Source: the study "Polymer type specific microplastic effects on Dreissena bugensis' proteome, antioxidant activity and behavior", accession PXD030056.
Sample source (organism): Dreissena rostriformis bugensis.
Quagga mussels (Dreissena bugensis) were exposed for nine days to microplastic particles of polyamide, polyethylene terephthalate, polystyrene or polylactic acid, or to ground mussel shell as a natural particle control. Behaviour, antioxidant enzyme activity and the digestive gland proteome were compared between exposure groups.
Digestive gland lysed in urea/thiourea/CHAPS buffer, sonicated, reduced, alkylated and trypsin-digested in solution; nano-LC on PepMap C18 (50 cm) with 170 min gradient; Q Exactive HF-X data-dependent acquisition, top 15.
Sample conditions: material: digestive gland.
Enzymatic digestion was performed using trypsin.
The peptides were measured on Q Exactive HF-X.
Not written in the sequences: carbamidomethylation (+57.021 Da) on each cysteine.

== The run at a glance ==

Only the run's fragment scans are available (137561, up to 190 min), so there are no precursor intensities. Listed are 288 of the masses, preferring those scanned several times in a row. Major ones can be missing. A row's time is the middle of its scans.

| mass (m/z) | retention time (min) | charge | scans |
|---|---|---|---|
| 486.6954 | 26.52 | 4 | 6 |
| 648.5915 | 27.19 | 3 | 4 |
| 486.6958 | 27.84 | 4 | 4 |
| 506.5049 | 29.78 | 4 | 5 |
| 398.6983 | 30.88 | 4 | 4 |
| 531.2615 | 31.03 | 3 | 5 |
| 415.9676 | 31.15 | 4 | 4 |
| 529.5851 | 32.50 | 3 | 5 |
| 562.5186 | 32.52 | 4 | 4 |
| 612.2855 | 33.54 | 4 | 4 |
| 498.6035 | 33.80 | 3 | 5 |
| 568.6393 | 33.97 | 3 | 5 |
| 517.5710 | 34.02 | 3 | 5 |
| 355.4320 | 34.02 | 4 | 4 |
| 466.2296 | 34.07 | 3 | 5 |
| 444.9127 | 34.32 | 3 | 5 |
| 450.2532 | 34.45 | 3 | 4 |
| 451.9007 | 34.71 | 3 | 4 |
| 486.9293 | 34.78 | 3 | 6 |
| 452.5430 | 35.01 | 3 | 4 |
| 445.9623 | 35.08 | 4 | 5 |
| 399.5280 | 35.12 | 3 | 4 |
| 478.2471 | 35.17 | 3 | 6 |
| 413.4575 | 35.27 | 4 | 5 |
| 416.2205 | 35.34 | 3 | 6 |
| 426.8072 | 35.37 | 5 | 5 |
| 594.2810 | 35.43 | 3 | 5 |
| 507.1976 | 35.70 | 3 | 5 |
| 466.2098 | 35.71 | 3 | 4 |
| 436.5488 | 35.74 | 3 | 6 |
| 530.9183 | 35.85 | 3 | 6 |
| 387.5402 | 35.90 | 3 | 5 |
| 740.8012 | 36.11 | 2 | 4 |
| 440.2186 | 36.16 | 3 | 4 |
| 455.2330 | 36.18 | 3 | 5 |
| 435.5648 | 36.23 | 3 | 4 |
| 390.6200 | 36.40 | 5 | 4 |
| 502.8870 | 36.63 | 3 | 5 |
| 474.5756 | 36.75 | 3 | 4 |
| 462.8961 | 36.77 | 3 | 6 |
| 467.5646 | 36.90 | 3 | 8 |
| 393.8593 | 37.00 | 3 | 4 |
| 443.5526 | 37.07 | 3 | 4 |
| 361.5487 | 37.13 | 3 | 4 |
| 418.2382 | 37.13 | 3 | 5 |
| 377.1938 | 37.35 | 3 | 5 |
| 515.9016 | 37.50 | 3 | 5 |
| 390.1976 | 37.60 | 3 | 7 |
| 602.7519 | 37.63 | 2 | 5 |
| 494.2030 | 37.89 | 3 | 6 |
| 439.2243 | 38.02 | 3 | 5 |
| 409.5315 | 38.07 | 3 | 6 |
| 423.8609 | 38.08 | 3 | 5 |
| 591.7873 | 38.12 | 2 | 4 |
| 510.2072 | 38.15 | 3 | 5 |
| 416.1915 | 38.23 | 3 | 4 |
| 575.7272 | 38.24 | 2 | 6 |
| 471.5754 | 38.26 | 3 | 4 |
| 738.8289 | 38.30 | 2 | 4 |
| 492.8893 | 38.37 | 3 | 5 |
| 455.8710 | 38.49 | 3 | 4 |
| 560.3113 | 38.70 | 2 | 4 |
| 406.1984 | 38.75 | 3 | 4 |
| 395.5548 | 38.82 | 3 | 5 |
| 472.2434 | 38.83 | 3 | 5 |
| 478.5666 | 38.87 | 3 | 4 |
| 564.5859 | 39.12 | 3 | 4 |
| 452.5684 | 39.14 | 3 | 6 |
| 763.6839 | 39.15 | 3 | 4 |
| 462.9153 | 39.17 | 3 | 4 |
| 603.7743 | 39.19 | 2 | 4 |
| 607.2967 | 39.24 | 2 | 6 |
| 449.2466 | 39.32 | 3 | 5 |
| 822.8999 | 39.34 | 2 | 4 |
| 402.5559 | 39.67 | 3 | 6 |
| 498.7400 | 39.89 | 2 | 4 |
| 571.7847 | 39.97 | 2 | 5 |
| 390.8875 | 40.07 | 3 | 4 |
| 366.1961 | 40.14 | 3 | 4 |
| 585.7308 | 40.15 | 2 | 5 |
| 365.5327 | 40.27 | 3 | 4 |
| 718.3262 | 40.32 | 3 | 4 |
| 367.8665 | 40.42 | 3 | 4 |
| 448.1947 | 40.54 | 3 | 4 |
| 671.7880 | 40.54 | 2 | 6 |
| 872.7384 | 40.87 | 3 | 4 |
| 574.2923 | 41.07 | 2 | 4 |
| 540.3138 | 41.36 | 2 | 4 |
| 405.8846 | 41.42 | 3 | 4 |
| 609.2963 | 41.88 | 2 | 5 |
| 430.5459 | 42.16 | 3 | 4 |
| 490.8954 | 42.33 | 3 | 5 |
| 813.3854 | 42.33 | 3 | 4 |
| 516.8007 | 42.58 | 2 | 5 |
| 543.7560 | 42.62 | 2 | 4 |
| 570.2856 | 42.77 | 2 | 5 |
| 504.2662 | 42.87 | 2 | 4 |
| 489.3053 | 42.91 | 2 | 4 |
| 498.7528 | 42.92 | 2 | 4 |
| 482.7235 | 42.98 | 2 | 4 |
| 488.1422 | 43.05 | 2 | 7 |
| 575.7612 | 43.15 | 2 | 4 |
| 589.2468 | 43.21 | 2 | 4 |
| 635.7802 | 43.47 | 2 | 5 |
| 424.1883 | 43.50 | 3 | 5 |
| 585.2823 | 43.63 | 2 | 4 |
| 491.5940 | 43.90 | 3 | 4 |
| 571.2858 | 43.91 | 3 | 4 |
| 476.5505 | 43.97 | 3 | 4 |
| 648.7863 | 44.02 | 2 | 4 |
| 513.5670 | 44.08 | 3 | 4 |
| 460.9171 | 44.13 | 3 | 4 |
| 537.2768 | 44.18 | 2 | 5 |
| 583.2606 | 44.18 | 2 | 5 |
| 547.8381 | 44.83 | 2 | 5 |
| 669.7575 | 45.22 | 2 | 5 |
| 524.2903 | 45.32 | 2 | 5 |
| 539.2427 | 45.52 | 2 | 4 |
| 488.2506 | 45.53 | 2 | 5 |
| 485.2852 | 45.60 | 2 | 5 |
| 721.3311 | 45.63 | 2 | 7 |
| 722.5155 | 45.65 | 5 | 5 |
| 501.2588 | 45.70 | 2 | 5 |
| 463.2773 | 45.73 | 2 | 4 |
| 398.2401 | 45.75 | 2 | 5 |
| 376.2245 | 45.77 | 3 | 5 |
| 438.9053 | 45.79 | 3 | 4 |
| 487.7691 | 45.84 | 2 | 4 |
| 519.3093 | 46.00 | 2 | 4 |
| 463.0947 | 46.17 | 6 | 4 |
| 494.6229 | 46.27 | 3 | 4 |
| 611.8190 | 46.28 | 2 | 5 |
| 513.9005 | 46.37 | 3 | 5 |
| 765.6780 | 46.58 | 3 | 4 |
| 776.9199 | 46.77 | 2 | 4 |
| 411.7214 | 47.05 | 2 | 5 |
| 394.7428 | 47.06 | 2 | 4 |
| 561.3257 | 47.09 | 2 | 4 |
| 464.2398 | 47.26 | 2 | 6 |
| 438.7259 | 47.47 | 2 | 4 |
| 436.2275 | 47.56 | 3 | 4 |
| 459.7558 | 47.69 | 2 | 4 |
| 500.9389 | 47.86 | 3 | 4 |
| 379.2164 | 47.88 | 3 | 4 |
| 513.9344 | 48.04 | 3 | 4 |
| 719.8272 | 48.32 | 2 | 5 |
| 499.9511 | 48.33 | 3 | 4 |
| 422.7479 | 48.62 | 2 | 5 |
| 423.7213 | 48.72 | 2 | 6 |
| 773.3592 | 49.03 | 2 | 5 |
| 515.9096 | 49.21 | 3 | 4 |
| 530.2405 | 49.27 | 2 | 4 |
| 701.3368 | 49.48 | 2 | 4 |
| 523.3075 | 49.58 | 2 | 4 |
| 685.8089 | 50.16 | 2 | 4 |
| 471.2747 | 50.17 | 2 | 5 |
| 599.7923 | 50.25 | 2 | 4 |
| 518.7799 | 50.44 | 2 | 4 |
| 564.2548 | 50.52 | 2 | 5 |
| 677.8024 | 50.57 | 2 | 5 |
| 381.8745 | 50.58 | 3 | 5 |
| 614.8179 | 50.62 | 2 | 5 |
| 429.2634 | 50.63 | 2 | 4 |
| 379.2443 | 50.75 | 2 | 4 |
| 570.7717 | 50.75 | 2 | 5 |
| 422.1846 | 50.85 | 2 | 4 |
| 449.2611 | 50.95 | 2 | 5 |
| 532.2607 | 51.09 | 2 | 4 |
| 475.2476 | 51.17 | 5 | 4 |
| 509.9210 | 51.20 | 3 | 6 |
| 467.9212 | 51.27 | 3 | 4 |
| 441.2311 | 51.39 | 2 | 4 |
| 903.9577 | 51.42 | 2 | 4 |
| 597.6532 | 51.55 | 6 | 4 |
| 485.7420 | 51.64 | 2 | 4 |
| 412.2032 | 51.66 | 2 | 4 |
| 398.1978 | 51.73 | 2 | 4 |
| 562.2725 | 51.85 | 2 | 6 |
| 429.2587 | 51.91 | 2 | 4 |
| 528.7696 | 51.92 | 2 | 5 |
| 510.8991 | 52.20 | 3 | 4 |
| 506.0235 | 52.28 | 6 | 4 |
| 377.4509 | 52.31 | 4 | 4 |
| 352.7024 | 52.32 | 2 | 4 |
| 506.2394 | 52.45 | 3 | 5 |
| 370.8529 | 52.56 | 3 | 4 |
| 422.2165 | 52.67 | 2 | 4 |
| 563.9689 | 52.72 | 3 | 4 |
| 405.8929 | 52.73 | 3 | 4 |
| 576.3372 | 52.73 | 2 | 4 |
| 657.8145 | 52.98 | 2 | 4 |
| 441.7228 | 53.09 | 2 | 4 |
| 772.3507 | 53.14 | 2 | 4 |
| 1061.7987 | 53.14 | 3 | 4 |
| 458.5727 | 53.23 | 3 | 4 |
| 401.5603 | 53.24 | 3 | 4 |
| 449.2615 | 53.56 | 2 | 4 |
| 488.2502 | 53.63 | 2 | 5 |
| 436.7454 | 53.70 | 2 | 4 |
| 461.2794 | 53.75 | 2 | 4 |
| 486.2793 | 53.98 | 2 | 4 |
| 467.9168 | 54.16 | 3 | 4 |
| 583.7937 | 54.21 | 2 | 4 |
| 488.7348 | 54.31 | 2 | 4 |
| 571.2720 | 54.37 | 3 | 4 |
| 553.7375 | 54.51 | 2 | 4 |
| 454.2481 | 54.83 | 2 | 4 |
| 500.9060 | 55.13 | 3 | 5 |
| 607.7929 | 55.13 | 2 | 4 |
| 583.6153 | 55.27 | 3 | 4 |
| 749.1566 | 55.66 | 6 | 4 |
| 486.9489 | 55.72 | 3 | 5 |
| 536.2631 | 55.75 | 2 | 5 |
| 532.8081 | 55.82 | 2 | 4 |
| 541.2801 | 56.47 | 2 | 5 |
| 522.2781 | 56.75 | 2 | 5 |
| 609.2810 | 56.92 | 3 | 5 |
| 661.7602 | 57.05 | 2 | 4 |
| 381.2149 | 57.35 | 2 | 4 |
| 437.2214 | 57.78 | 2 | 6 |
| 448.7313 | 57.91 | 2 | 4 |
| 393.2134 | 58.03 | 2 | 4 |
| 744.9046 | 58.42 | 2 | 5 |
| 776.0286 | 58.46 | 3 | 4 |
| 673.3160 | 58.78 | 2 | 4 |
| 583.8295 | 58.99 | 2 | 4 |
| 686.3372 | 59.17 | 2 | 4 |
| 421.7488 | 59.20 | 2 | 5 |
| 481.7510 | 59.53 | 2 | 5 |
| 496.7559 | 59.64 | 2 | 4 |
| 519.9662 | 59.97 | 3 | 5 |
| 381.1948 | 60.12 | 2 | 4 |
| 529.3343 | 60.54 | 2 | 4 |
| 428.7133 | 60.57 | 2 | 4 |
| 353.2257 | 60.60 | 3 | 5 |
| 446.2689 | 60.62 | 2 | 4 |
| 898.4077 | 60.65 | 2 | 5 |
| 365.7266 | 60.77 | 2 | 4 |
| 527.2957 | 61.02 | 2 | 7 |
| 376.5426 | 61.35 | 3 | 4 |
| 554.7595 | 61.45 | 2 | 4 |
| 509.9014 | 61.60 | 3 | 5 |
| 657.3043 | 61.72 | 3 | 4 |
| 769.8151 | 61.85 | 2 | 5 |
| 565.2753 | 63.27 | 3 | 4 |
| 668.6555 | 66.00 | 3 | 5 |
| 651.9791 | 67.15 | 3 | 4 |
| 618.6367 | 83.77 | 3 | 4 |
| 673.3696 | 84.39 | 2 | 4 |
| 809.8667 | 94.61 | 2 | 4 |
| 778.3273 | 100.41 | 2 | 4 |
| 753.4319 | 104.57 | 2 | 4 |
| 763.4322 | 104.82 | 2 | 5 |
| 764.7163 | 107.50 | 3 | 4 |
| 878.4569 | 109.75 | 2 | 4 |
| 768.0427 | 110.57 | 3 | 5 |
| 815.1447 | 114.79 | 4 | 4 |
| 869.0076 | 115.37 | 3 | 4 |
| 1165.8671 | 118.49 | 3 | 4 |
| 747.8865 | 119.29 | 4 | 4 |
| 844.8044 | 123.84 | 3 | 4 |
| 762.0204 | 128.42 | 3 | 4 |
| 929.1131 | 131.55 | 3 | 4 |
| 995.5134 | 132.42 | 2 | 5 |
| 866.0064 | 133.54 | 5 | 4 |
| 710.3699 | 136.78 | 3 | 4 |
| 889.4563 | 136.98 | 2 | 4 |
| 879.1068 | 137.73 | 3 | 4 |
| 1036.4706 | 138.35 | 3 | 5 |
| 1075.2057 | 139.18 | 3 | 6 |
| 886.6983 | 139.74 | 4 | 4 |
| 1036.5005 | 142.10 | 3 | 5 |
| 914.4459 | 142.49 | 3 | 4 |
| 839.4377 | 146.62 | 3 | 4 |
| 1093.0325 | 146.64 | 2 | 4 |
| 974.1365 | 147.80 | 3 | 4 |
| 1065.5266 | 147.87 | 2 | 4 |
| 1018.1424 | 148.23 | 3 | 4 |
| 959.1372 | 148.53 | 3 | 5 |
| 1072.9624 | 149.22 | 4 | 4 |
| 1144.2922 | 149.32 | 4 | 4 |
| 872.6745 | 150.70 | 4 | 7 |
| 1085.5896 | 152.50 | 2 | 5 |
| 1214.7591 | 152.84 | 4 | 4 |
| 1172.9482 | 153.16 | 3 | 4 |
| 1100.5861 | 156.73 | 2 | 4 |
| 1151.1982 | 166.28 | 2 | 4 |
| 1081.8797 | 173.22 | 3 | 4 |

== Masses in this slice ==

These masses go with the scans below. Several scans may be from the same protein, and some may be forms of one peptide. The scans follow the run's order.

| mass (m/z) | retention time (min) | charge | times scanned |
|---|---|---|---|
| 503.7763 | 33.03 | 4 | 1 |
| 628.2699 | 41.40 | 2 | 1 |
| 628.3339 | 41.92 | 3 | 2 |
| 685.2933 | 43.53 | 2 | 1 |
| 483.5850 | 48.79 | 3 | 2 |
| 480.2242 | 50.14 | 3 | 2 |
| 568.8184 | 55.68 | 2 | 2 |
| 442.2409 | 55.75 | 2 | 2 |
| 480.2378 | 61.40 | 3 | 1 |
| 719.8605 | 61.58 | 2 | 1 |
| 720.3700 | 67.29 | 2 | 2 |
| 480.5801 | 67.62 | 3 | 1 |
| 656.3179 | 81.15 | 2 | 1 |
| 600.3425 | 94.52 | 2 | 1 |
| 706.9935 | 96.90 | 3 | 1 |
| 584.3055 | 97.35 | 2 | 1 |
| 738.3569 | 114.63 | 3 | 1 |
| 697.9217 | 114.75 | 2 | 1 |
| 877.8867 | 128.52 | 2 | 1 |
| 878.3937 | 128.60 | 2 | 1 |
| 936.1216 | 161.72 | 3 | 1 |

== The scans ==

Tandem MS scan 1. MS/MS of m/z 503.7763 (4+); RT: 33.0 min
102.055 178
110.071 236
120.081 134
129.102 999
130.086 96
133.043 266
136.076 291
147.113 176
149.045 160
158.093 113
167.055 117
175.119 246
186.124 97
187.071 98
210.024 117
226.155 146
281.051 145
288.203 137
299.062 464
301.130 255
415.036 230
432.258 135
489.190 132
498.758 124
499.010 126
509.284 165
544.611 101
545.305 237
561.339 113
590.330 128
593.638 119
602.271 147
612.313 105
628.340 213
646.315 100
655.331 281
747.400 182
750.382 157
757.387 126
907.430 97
Matches:
1) KTGPKPELTEEQKQEIR with an M+1 precursor [90%]
Peak identities:
m/z 175.119: y1
m/z 545.305: y4
m/z 628.340: y16(3+)
m/z 102.055: Imm-E
m/z 288.203: y2
m/z 158.093: y1-NH3

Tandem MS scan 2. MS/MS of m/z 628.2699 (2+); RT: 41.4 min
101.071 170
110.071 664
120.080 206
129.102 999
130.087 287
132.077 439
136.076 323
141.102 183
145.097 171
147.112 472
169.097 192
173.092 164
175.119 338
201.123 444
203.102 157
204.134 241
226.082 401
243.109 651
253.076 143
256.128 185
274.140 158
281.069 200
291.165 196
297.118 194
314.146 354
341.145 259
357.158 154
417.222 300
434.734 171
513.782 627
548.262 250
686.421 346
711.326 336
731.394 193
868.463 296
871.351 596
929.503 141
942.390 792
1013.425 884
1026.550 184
Matches:
1) NQAACYMGQGR [99%]
Peak identities:
m/z 1013.425: y9
m/z 942.390: y8
m/z 243.109: b2
m/z 871.351: y7
m/z 226.082: b2-NH3
m/z 314.146: b3
m/z 175.119: y1
m/z 711.326: y6
m/z 136.076: Imm-Y
m/z 417.222: y4
m/z 548.262: y5
m/z 297.118: b3-NH3
m/z 101.071: Imm-Q

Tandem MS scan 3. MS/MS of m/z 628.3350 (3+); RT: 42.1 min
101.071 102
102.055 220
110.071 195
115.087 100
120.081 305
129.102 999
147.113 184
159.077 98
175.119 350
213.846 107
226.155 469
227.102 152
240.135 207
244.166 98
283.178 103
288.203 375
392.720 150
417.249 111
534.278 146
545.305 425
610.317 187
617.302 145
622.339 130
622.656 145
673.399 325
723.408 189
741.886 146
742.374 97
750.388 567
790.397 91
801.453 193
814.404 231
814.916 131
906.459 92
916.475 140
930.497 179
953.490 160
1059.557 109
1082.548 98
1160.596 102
Matches:
1) TGPKPELTEEQKQEIR [99%]
Peak identities:
m/z 750.388: y12(2+)
m/z 226.155: int(PK)
m/z 545.305: y4
m/z 288.203: y2
m/z 175.119: y1
m/z 673.399: y5
m/z 102.055: Imm-E
m/z 801.453: y6
m/z 723.408: b7
m/z 610.317: b6
m/z 930.497: y7
m/z 953.490: b9
m/z 227.102: int(PE)
m/z 392.720: y6-NH3(2+)
m/z 741.886: y12-NH3(2+)
m/z 622.656: precursor-NH3(3+)
m/z 622.339: precursor-H2O(3+)
m/z 417.249: y3
m/z 1059.557: y8
m/z 283.178: int(GPK)
m/z 101.071: Imm-Q
m/z 1160.596: y9
m/z 1082.548: b10
m/z 159.077: b2

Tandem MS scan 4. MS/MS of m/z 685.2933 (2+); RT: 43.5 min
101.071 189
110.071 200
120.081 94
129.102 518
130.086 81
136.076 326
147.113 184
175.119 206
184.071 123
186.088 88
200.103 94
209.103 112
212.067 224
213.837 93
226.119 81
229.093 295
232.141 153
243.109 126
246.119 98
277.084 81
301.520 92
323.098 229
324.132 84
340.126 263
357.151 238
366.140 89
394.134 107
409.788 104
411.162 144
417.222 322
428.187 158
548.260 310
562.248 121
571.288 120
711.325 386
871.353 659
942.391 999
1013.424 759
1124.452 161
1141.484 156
Against scan 2, the neutral mass is about 114.05 Da heavier. The peaks in common include scan 2's y1, y4, y5, y6, y7, y8 and y9. Shifted by that mass: scan 2's b2 to 357.151 (b3 here), b3 to 428.187 (b4 here).
Matches:
1) NNQAACYMGQGR [99%]
Peak identities:
m/z 942.391: y8
m/z 1013.424: y9
m/z 871.353: y7
m/z 711.325: y6
m/z 136.076: Imm-Y
m/z 417.222: y4
m/z 548.260: y5
m/z 229.093: b2
m/z 340.126: b3-NH3
m/z 357.151: b3
m/z 212.067: b2-NH3
m/z 175.119: y1
m/z 101.071: Imm-Q
m/z 1124.452: y10-NH3
m/z 428.187: b4
m/z 1141.484: y10
m/z 232.141: y2
m/z 411.162: b4-NH3
m/z 243.109: int(NQ)
m/z 200.103: int(QA)
m/z 186.088: int(GQ)

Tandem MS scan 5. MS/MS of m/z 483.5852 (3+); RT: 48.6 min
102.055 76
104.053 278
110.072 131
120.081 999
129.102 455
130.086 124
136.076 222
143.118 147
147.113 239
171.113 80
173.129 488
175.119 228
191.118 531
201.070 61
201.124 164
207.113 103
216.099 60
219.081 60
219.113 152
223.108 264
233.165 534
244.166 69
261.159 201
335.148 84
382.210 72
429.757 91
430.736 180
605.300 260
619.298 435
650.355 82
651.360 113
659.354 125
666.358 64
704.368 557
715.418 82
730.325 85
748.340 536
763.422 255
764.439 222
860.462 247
Matches:
1) MSEKDAREEILK [90%]
Peak identities:
m/z 129.102: y1-H2O
m/z 104.053: Imm-M
m/z 147.113: y1
m/z 659.354: y11(2+)
m/z 130.086: y1-NH3
m/z 429.757: y7(2+)
m/z 650.355: y11-H2O(2+)
m/z 102.055: Imm-E
m/z 201.070: b2-H2O
m/z 219.081: b2

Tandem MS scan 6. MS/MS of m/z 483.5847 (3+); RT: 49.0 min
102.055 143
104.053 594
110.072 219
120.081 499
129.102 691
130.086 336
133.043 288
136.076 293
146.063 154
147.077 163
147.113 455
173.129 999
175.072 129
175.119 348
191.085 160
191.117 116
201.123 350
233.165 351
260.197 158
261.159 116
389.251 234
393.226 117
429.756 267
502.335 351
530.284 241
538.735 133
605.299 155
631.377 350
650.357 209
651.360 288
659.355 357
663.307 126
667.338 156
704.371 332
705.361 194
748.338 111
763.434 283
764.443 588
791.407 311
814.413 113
Same precursor as scan 5 and at about the same time. Recurring here: that scan's y1, y7(2+) and y11(2+).
Matches:
1) MSEKDAREEILK [99%]
Peak identities:
m/z 129.102: y1-H2O
m/z 104.053: Imm-M
m/z 147.113: y1
m/z 659.355: y11(2+)
m/z 130.086: y1-NH3
m/z 429.756: y7(2+)
m/z 191.085: a2
m/z 260.197: y2
m/z 102.055: Imm-E
m/z 538.735: b9(2+)
Further peaks fit a co-eluting peptide: MSGECAFHHAFR, charge 3, m/z 483.88; its peaks: y1 175.119, y3 393.226, y4 530.284, y5 667.338, y6 814.413

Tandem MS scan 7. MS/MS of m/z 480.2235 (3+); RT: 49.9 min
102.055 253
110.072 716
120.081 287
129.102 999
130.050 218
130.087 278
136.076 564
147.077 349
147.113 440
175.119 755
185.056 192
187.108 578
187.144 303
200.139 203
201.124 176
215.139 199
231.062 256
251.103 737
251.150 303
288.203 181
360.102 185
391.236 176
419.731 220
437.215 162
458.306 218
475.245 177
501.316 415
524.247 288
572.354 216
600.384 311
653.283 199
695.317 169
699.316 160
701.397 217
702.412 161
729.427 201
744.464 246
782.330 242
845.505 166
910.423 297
Matches:
1) DYLHKESEFDR [99%]
Peak identities:
m/z 175.119: y1
m/z 251.103: a2
m/z 110.072: Imm-H
m/z 136.076: Imm-Y
m/z 910.423: y7
m/z 524.247: y8(2+)
m/z 120.081: Imm-F
m/z 102.055: Imm-E
m/z 782.330: y6
m/z 653.283: y5
m/z 437.215: y3

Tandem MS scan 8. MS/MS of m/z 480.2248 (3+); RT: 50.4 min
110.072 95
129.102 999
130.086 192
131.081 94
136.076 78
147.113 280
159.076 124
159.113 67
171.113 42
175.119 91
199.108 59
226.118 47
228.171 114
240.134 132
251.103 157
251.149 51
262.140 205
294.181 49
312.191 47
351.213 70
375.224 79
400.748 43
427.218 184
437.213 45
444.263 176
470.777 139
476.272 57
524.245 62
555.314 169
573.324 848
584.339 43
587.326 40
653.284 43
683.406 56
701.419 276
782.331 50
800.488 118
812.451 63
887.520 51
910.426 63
Same precursor as scan 7. Recurring here: scan 7's y1, y3, y5, y6, y7 and y8(2+).
Matches:
1) DYLHKESEFDR [90%]
Peak identities:
m/z 251.103: a2
m/z 110.072: Imm-H
m/z 175.119: y1
m/z 136.076: Imm-Y
m/z 910.426: y7
m/z 524.245: y8(2+)
m/z 782.331: y6
m/z 437.213: y3
m/z 653.284: y5

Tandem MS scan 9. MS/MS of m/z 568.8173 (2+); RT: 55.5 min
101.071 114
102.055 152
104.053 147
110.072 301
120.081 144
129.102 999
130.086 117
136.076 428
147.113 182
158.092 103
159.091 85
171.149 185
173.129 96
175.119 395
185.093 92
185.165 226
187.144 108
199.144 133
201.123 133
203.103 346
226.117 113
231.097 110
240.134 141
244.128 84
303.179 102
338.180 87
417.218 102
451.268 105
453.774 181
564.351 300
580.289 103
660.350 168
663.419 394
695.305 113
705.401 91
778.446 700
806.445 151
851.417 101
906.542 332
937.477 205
Matches:
1) TEKDVLLYR [99%]
Peak identities:
m/z 778.446: y6
m/z 136.076: Imm-Y
m/z 175.119: y1
m/z 663.419: y5
m/z 203.103: a2
m/z 906.542: y7
m/z 564.351: y4
m/z 453.774: y7(2+)
m/z 102.055: Imm-E
m/z 231.097: b2
m/z 451.268: y3
m/z 158.092: y1-NH3
m/z 338.180: y2
m/z 244.128: int(KD)

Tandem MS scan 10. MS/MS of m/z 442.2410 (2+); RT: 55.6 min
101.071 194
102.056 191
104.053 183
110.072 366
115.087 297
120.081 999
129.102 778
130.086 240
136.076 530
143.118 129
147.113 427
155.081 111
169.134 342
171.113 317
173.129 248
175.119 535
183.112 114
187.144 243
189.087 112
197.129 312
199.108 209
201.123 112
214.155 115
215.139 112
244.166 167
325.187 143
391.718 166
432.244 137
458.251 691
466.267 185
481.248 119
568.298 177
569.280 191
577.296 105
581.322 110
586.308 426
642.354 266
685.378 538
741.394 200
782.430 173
Matches:
1) AAFQYGVK [60%]
2) TPYPLHR [5%]
The fragments do not clearly separate these candidates.
Peak identities, assuming the first:
m/z 120.081: Imm-F
m/z 129.102: y1-H2O
m/z 136.076: Imm-Y
m/z 147.113: y1
m/z 115.087: a2
m/z 130.086: y1-NH3
m/z 741.394: y6
m/z 101.071: Imm-Q
m/z 466.267: y4
m/z 577.296: y5-NH3

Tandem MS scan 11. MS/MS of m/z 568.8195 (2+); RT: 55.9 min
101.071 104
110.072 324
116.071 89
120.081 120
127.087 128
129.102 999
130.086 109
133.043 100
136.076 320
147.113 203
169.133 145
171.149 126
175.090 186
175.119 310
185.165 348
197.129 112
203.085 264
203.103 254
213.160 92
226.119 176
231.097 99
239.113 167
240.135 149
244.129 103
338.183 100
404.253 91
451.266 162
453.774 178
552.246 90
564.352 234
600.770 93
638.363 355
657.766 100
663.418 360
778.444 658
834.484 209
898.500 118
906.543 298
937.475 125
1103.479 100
The same precursor as scan 9 and at about the same time. Shared peaks include scan 9's y1, y2, y3, y4, y5, y6, y7 and y7(2+).
Matches:
1) TEKDVLLYR [99%]
Peak identities:
m/z 778.444: y6
m/z 663.418: y5
m/z 136.076: Imm-Y
m/z 175.119: y1
m/z 906.543: y7
m/z 203.103: a2
m/z 564.352: y4
m/z 453.774: y7(2+)
m/z 451.266: y3
m/z 338.183: y2
m/z 231.097: b2

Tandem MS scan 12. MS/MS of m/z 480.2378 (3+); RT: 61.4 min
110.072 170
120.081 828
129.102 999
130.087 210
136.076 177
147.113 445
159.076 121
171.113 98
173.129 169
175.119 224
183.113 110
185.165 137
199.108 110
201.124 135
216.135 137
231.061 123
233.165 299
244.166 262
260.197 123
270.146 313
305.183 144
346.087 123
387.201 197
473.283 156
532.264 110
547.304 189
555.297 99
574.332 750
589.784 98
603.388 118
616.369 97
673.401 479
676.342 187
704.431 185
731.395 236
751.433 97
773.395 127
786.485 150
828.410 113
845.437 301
Matches:
1) LFDDDETGKISAK [99%]
Peak identities:
m/z 129.102: y1-H2O
m/z 120.081: Imm-F
m/z 147.113: y1
m/z 233.165: a2
m/z 130.087: y1-NH3
m/z 704.431: y7
m/z 305.183: y3
m/z 201.124: y2-NH3
m/z 346.087: int(DDD)
m/z 603.388: y6
m/z 532.264: y10(2+)
m/z 589.784: y11(2+)

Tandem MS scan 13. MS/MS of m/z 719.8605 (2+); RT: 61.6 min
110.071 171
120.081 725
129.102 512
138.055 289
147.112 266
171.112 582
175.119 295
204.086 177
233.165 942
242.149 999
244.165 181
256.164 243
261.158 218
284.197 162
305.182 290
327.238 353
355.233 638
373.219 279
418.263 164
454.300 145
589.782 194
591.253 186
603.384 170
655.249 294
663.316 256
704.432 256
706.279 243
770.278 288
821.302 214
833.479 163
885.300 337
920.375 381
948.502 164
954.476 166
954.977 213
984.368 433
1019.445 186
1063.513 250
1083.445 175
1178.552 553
The same neutral mass as scan 12, in a different charge state and at about the same time. Shared peaks include scan 12's y1, y3, y6, y7 and y11(2+).
Matches:
1) LFDDDETGKISAK [90%]
Peak identities:
m/z 233.165: a2
m/z 120.081: Imm-F
m/z 1178.552: y11
m/z 129.102: y1-H2O
m/z 305.182: y3
m/z 147.112: y1
m/z 704.432: y7
m/z 663.316: y12(2+)
m/z 1063.513: y10
m/z 261.158: b2
m/z 589.782: y11(2+)
m/z 603.384: y6
m/z 948.502: y9
m/z 418.263: y4
m/z 833.479: y8

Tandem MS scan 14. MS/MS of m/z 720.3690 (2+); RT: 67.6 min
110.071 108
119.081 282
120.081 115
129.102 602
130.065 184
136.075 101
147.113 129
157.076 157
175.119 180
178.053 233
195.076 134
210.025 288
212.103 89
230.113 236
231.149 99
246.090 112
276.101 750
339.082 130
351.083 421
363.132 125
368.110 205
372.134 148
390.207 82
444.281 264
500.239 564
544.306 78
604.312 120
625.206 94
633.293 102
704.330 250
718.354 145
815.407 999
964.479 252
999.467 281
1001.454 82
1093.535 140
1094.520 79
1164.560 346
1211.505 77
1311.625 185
Matches:
1) KFAEFLANESQR [99%]
Peak identities:
m/z 1164.560: y10
m/z 964.479: y8
m/z 704.330: y6
m/z 1311.625: y11
m/z 175.119: y1
m/z 1093.535: y9
m/z 120.081: Imm-F
m/z 633.293: y5
m/z 390.207: y3

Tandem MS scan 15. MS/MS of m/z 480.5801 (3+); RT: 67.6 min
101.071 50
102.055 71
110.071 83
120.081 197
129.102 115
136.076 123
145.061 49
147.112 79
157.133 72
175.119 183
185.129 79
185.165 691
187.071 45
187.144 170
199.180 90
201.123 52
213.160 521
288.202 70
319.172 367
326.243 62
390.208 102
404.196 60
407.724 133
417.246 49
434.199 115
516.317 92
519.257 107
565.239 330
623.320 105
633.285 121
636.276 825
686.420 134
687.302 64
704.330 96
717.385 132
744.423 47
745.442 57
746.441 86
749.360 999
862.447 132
Same neutral mass as scan 14, at another charge and at about the same time. Shared peaks include scan 14's y1, y3, y5 and y6.
Matches:
1) KFAEFLANESQR [90%]
Peak identities:
m/z 120.081: Imm-F
m/z 175.119: y1
m/z 633.285: y5
m/z 519.257: y4
m/z 623.320: b5
m/z 390.208: y3
m/z 704.330: y6
m/z 102.055: Imm-E
m/z 687.302: y6-NH3
m/z 101.071: Imm-Q

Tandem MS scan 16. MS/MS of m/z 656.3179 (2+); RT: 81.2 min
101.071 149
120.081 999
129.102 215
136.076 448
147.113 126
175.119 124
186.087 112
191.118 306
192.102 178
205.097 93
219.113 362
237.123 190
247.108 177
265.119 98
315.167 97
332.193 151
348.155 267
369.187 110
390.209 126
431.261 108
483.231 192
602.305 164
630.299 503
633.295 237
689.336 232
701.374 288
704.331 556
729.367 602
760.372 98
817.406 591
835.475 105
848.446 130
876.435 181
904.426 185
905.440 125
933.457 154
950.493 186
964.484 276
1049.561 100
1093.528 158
Compared with scan 15, the neutral mass is about 128.10 Da lighter. Recurring here: that scan's y1, y3, y5 and y6.
Matches:
1) FAEFLANESQR [99%]
Peak identities:
m/z 120.081: Imm-F
m/z 704.331: y6
m/z 219.113: b2
m/z 191.118: a2
m/z 964.484: y8
m/z 348.155: b3
m/z 633.295: y5
m/z 904.426: b8-H2O
m/z 1093.528: y9
m/z 101.071: Imm-Q
m/z 390.209: y3
m/z 175.119: y1
m/z 186.087: int(AN)

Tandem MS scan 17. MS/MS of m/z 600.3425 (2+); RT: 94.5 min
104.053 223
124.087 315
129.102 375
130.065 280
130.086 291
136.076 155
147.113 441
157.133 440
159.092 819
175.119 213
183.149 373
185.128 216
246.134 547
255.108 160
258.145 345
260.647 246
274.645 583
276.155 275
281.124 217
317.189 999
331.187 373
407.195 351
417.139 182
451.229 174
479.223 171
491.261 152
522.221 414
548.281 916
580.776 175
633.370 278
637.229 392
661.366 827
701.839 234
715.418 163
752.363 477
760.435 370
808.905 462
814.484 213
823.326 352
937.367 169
Matches:
1) ANSLVNPMLLK [90%]
Peak identities:
m/z 147.113: y1
m/z 129.102: y1-H2O
m/z 130.086: y1-NH3
m/z 104.053: Imm-M
m/z 814.484: y7
m/z 715.418: y6
m/z 255.108: b3-H2O

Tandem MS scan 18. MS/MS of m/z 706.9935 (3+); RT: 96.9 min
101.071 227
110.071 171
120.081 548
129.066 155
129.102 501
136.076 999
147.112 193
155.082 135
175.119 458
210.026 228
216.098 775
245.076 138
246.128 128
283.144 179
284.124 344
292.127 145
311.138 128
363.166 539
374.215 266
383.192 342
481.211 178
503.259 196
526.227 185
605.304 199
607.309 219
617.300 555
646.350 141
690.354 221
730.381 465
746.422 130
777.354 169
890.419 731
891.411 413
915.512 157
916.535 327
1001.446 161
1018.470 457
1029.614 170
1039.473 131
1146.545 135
Matches:
1) TNFYIGNYQQCINEAQR [99%]
Peak identities:
m/z 136.076: Imm-Y
m/z 216.098: b2
m/z 890.419: y7
m/z 617.300: y5
m/z 120.081: Imm-F
m/z 363.166: b3
m/z 730.381: y6
m/z 175.119: y1
m/z 1018.470: y8
m/z 374.215: y3
m/z 101.071: Imm-Q
m/z 503.259: y4
m/z 526.227: b4
m/z 283.144: int(FY-CO)
m/z 1001.446: y8-NH3
m/z 292.127: int(YQ)
m/z 1146.545: y9
m/z 311.138: int(FY)

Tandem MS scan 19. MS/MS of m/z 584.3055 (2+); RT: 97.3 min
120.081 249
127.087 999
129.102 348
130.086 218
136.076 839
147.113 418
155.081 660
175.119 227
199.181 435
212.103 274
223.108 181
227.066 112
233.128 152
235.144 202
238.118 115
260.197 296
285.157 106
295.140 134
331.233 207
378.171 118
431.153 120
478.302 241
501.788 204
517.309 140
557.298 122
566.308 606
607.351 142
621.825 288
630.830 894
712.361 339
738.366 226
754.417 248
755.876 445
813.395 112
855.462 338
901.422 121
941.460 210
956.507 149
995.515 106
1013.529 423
Matches:
1) GPGTTFEFALK [99%]
Peak identities:
m/z 127.087: a2
m/z 155.081: b2
m/z 1013.529: y9
m/z 147.113: y1
m/z 129.102: y1-H2O
m/z 855.462: y7
m/z 260.197: y2
m/z 212.103: b3
m/z 120.081: Imm-F
m/z 754.417: y6
m/z 478.302: y4
m/z 130.086: y1-NH3
m/z 331.233: y3
m/z 956.507: y8
m/z 295.140: b4-H2O
m/z 995.515: y9-H2O

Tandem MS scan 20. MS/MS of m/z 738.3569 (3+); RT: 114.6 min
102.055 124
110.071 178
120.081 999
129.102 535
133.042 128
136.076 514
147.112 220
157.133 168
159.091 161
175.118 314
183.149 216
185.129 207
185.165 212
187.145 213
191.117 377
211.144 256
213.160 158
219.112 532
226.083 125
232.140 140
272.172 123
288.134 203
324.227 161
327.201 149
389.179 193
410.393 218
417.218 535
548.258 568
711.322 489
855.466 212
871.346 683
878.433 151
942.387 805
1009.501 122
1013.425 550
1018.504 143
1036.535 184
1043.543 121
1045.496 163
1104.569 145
Matches:
1) FASTPLLLNNQAACYMGQGR with an M+1 precursor [45%]
2) FASTPLLLN[+0.9840]NQAACYMGQGR [20%]
3) FASTPLLLNN[+0.9840]QAACYMGQGR [15%]
Deamidation and a 13C precursor both add about 1 Da.
Peak identities, assuming the first:
m/z 120.081: Imm-F
m/z 942.387: y8
m/z 871.346: y7
m/z 548.258: y5
m/z 1013.425: y9
m/z 417.218: y4
m/z 219.112: b2
m/z 136.076: Imm-Y
m/z 711.322: y6
m/z 191.117: a2
m/z 175.118: y1
m/z 211.144: int(PL)
m/z 183.149: int(PL-CO)
m/z 288.134: b3-H2O
m/z 389.179: b4-H2O
m/z 324.227: int(PLL)
m/z 232.140: y2
m/z 133.042: Imm-C(cam)

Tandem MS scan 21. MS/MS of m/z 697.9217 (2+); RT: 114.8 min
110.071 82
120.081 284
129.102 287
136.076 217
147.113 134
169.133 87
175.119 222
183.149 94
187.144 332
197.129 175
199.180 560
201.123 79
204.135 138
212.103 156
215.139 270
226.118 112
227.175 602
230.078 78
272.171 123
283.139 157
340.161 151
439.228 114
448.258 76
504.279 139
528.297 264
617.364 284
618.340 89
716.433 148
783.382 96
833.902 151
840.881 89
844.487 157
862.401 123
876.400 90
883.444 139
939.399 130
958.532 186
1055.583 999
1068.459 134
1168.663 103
Matches:
1) LIIPNQVISLER [99%]
Peak identities:
m/z 1055.583: y9
m/z 227.175: b2
m/z 199.180: a2
m/z 617.364: y5
m/z 528.297: y9(2+)
m/z 175.119: y1
m/z 958.532: y8
m/z 844.487: y7
m/z 212.103: int(PN)
m/z 340.161: int(PNQ)
m/z 716.433: y6
m/z 504.279: y4
m/z 439.228: int(PNQV)
m/z 1168.663: y10
m/z 201.123: int(IS)

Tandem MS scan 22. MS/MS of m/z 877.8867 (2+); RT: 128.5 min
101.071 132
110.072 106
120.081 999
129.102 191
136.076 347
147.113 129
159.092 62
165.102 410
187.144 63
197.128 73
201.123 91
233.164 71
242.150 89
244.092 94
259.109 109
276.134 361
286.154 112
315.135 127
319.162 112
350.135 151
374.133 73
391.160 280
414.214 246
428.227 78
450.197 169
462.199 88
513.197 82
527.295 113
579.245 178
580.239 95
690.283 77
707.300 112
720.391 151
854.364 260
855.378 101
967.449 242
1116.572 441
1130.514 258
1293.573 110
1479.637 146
Matches:
1) FQDAYYIFQEMGDK [99%]
Peak identities:
m/z 120.081: Imm-F
m/z 276.134: b2
m/z 136.076: Imm-Y
m/z 391.160: b3
m/z 854.364: y7
m/z 1130.514: y9
m/z 967.449: y8
m/z 129.102: y1-H2O
m/z 579.245: y5
m/z 450.197: y4
m/z 350.135: int(DAY)
m/z 1479.637: y12
m/z 101.071: Imm-Q
m/z 147.113: y1
m/z 707.300: y6
m/z 319.162: y3
m/z 1293.573: y10
m/z 259.109: b2-NH3
m/z 244.092: int(QD)
m/z 462.199: b4
m/z 513.197: int(DAYY)
m/z 690.283: y6-NH3
m/z 374.133: b3-NH3

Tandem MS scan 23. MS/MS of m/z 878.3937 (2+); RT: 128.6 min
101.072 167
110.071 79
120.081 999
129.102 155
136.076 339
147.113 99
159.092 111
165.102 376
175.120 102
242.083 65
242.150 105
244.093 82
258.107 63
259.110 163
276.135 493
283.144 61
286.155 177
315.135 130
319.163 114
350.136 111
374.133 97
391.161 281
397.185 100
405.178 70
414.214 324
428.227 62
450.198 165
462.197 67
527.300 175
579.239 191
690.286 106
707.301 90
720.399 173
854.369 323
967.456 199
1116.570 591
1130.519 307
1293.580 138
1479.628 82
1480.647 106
Matches:
1) FQDAYYIFQEMGDK with an M+1 precursor [99%]
Peak identities:
m/z 120.081: Imm-F
m/z 276.135: b2
m/z 136.076: Imm-Y
m/z 854.369: y7
m/z 1130.519: y9
m/z 391.161: b3
m/z 967.456: y8
m/z 579.239: y5
m/z 101.072: Imm-Q
m/z 450.198: y4
m/z 259.110: b2-NH3
m/z 129.102: y1-H2O
m/z 1293.580: y10
m/z 319.163: y3
m/z 350.136: int(DAY)
m/z 147.113: y1
m/z 374.133: b3-NH3
m/z 707.301: y6
m/z 1479.628: y12
m/z 244.093: int(QD)
m/z 405.178: int(FQE)
m/z 462.197: b4
m/z 258.107: int(QE)

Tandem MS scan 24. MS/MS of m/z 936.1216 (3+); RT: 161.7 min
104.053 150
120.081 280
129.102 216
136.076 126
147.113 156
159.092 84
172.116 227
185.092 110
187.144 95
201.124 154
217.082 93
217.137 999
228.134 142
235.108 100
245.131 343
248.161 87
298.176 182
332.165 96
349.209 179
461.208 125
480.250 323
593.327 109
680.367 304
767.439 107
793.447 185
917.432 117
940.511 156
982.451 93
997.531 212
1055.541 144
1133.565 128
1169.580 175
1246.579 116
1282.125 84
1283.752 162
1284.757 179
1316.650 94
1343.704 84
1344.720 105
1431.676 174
Matches:
1) MISEIDKEGTGTIDFNDFLSIMTTK [99%]
Peak identities:
m/z 217.137: a2
m/z 245.131: b2
m/z 480.250: y4
m/z 680.367: y6
m/z 120.081: Imm-F
m/z 129.102: y1-H2O
m/z 793.447: y7
m/z 349.209: y3
m/z 1169.580: y10
m/z 1431.676: y12
m/z 940.511: y8
m/z 147.113: y1
m/z 201.124: int(IS)
m/z 104.053: Imm-M
m/z 1055.541: y9
m/z 461.208: b4
m/z 593.327: y5
m/z 332.165: b3
m/z 1316.650: y11
m/z 217.082: int(SE)
m/z 248.161: y2

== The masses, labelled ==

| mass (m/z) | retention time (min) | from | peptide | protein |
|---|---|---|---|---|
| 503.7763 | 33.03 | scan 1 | KTGPKPELTEEQKQEIR with an M+1 precursor | EF-hand domain-containing protein (A0A9D4K3P9) |
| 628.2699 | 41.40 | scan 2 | NQAACYMGQGR | Coatomer subunit epsilon (A0A9D4BYP7) |
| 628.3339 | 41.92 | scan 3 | TGPKPELTEEQKQEIR | EF-hand domain-containing protein (A0A9D4K3P9) |
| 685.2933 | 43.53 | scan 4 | NNQAACYMGQGR | Coatomer subunit epsilon (A0A9D4BYP7) |
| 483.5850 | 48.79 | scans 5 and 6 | MSEKDAREEILK | EF-hand domain-containing protein (A0A9D4K3P9) |
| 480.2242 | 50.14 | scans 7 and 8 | DYLHKESEFDR | Coatomer subunit epsilon (A0A9D4BYP7) |
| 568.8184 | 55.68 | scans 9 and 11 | TEKDVLLYR | Coatomer subunit epsilon (A0A9D4BYP7) |
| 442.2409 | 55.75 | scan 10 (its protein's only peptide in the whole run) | AAFQYGVK (uncertain) | Protein Red (A0A9D4QKN5), if the peptide is right (rests on one peptide) |
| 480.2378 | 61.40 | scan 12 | LFDDDETGKISAK | EF-hand domain-containing protein (A0A9D4K3P9) |
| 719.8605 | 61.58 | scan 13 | LFDDDETGKISAK | EF-hand domain-containing protein (A0A9D4K3P9) |
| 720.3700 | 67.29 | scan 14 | KFAEFLANESQR | Coatomer subunit epsilon (A0A9D4BYP7) |
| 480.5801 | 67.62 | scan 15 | KFAEFLANESQR | Coatomer subunit epsilon (A0A9D4BYP7) |
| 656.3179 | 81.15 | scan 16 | FAEFLANESQR | Coatomer subunit epsilon (A0A9D4BYP7) |
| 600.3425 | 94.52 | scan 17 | ANSLVNPMLLK | DJ-1/PfpI domain-containing protein (A0A9D4GQQ4) |
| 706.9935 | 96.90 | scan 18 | TNFYIGNYQQCINEAQR | Coatomer subunit epsilon (A0A9D4BYP7) |
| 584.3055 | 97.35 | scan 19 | GPGTTFEFALK | DJ-1/PfpI domain-containing protein (A0A9D4GQQ4) |
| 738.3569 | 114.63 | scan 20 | FASTPLLLNNQAACYMGQGR with an M+1 precursor (uncertain) | Coatomer subunit epsilon (A0A9D4BYP7) |
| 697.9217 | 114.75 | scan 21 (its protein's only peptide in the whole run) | LIIPNQVISLER | FAS1 domain-containing protein (A0A9D3YKD6) (rests on one peptide) |
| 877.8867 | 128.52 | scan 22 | FQDAYYIFQEMGDK | Coatomer subunit epsilon (A0A9D4BYP7) |
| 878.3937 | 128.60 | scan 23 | FQDAYYIFQEMGDK with an M+1 precursor | Coatomer subunit epsilon (A0A9D4BYP7) |
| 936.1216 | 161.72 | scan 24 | MISEIDKEGTGTIDFNDFLSIMTTK | EF-hand domain-containing protein (A0A9D4K3P9) |

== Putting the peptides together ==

- Scans 1, 3, 5, 6, 12, 13 and 24: 5 peptides of EF-hand domain-containing protein (DPMN_105617, A0A9D4K3P9, Dreissena polymorpha). These scans cover residues 17-33, 71-107 and 111-123 of its 171 residues.
- Scans 2, 4, 7, 8, 9, 11, 14, 15, 16, 18, 20, 22 and 23: 9 peptides of Coatomer subunit epsilon (DPMN_073255, A0A9D4BYP7, Dreissena polymorpha). These scans cover residues 15-31, 41-49, 77-88, 189-222 and 280-290 of its 301 residues.
- Scans 17 and 19: 2 peptides of DJ-1/PfpI domain-containing protein (DPMN_123634, A0A9D4GQQ4, Dreissena polymorpha). These scans cover residues 152-162 and 173-183 of its 184 residues.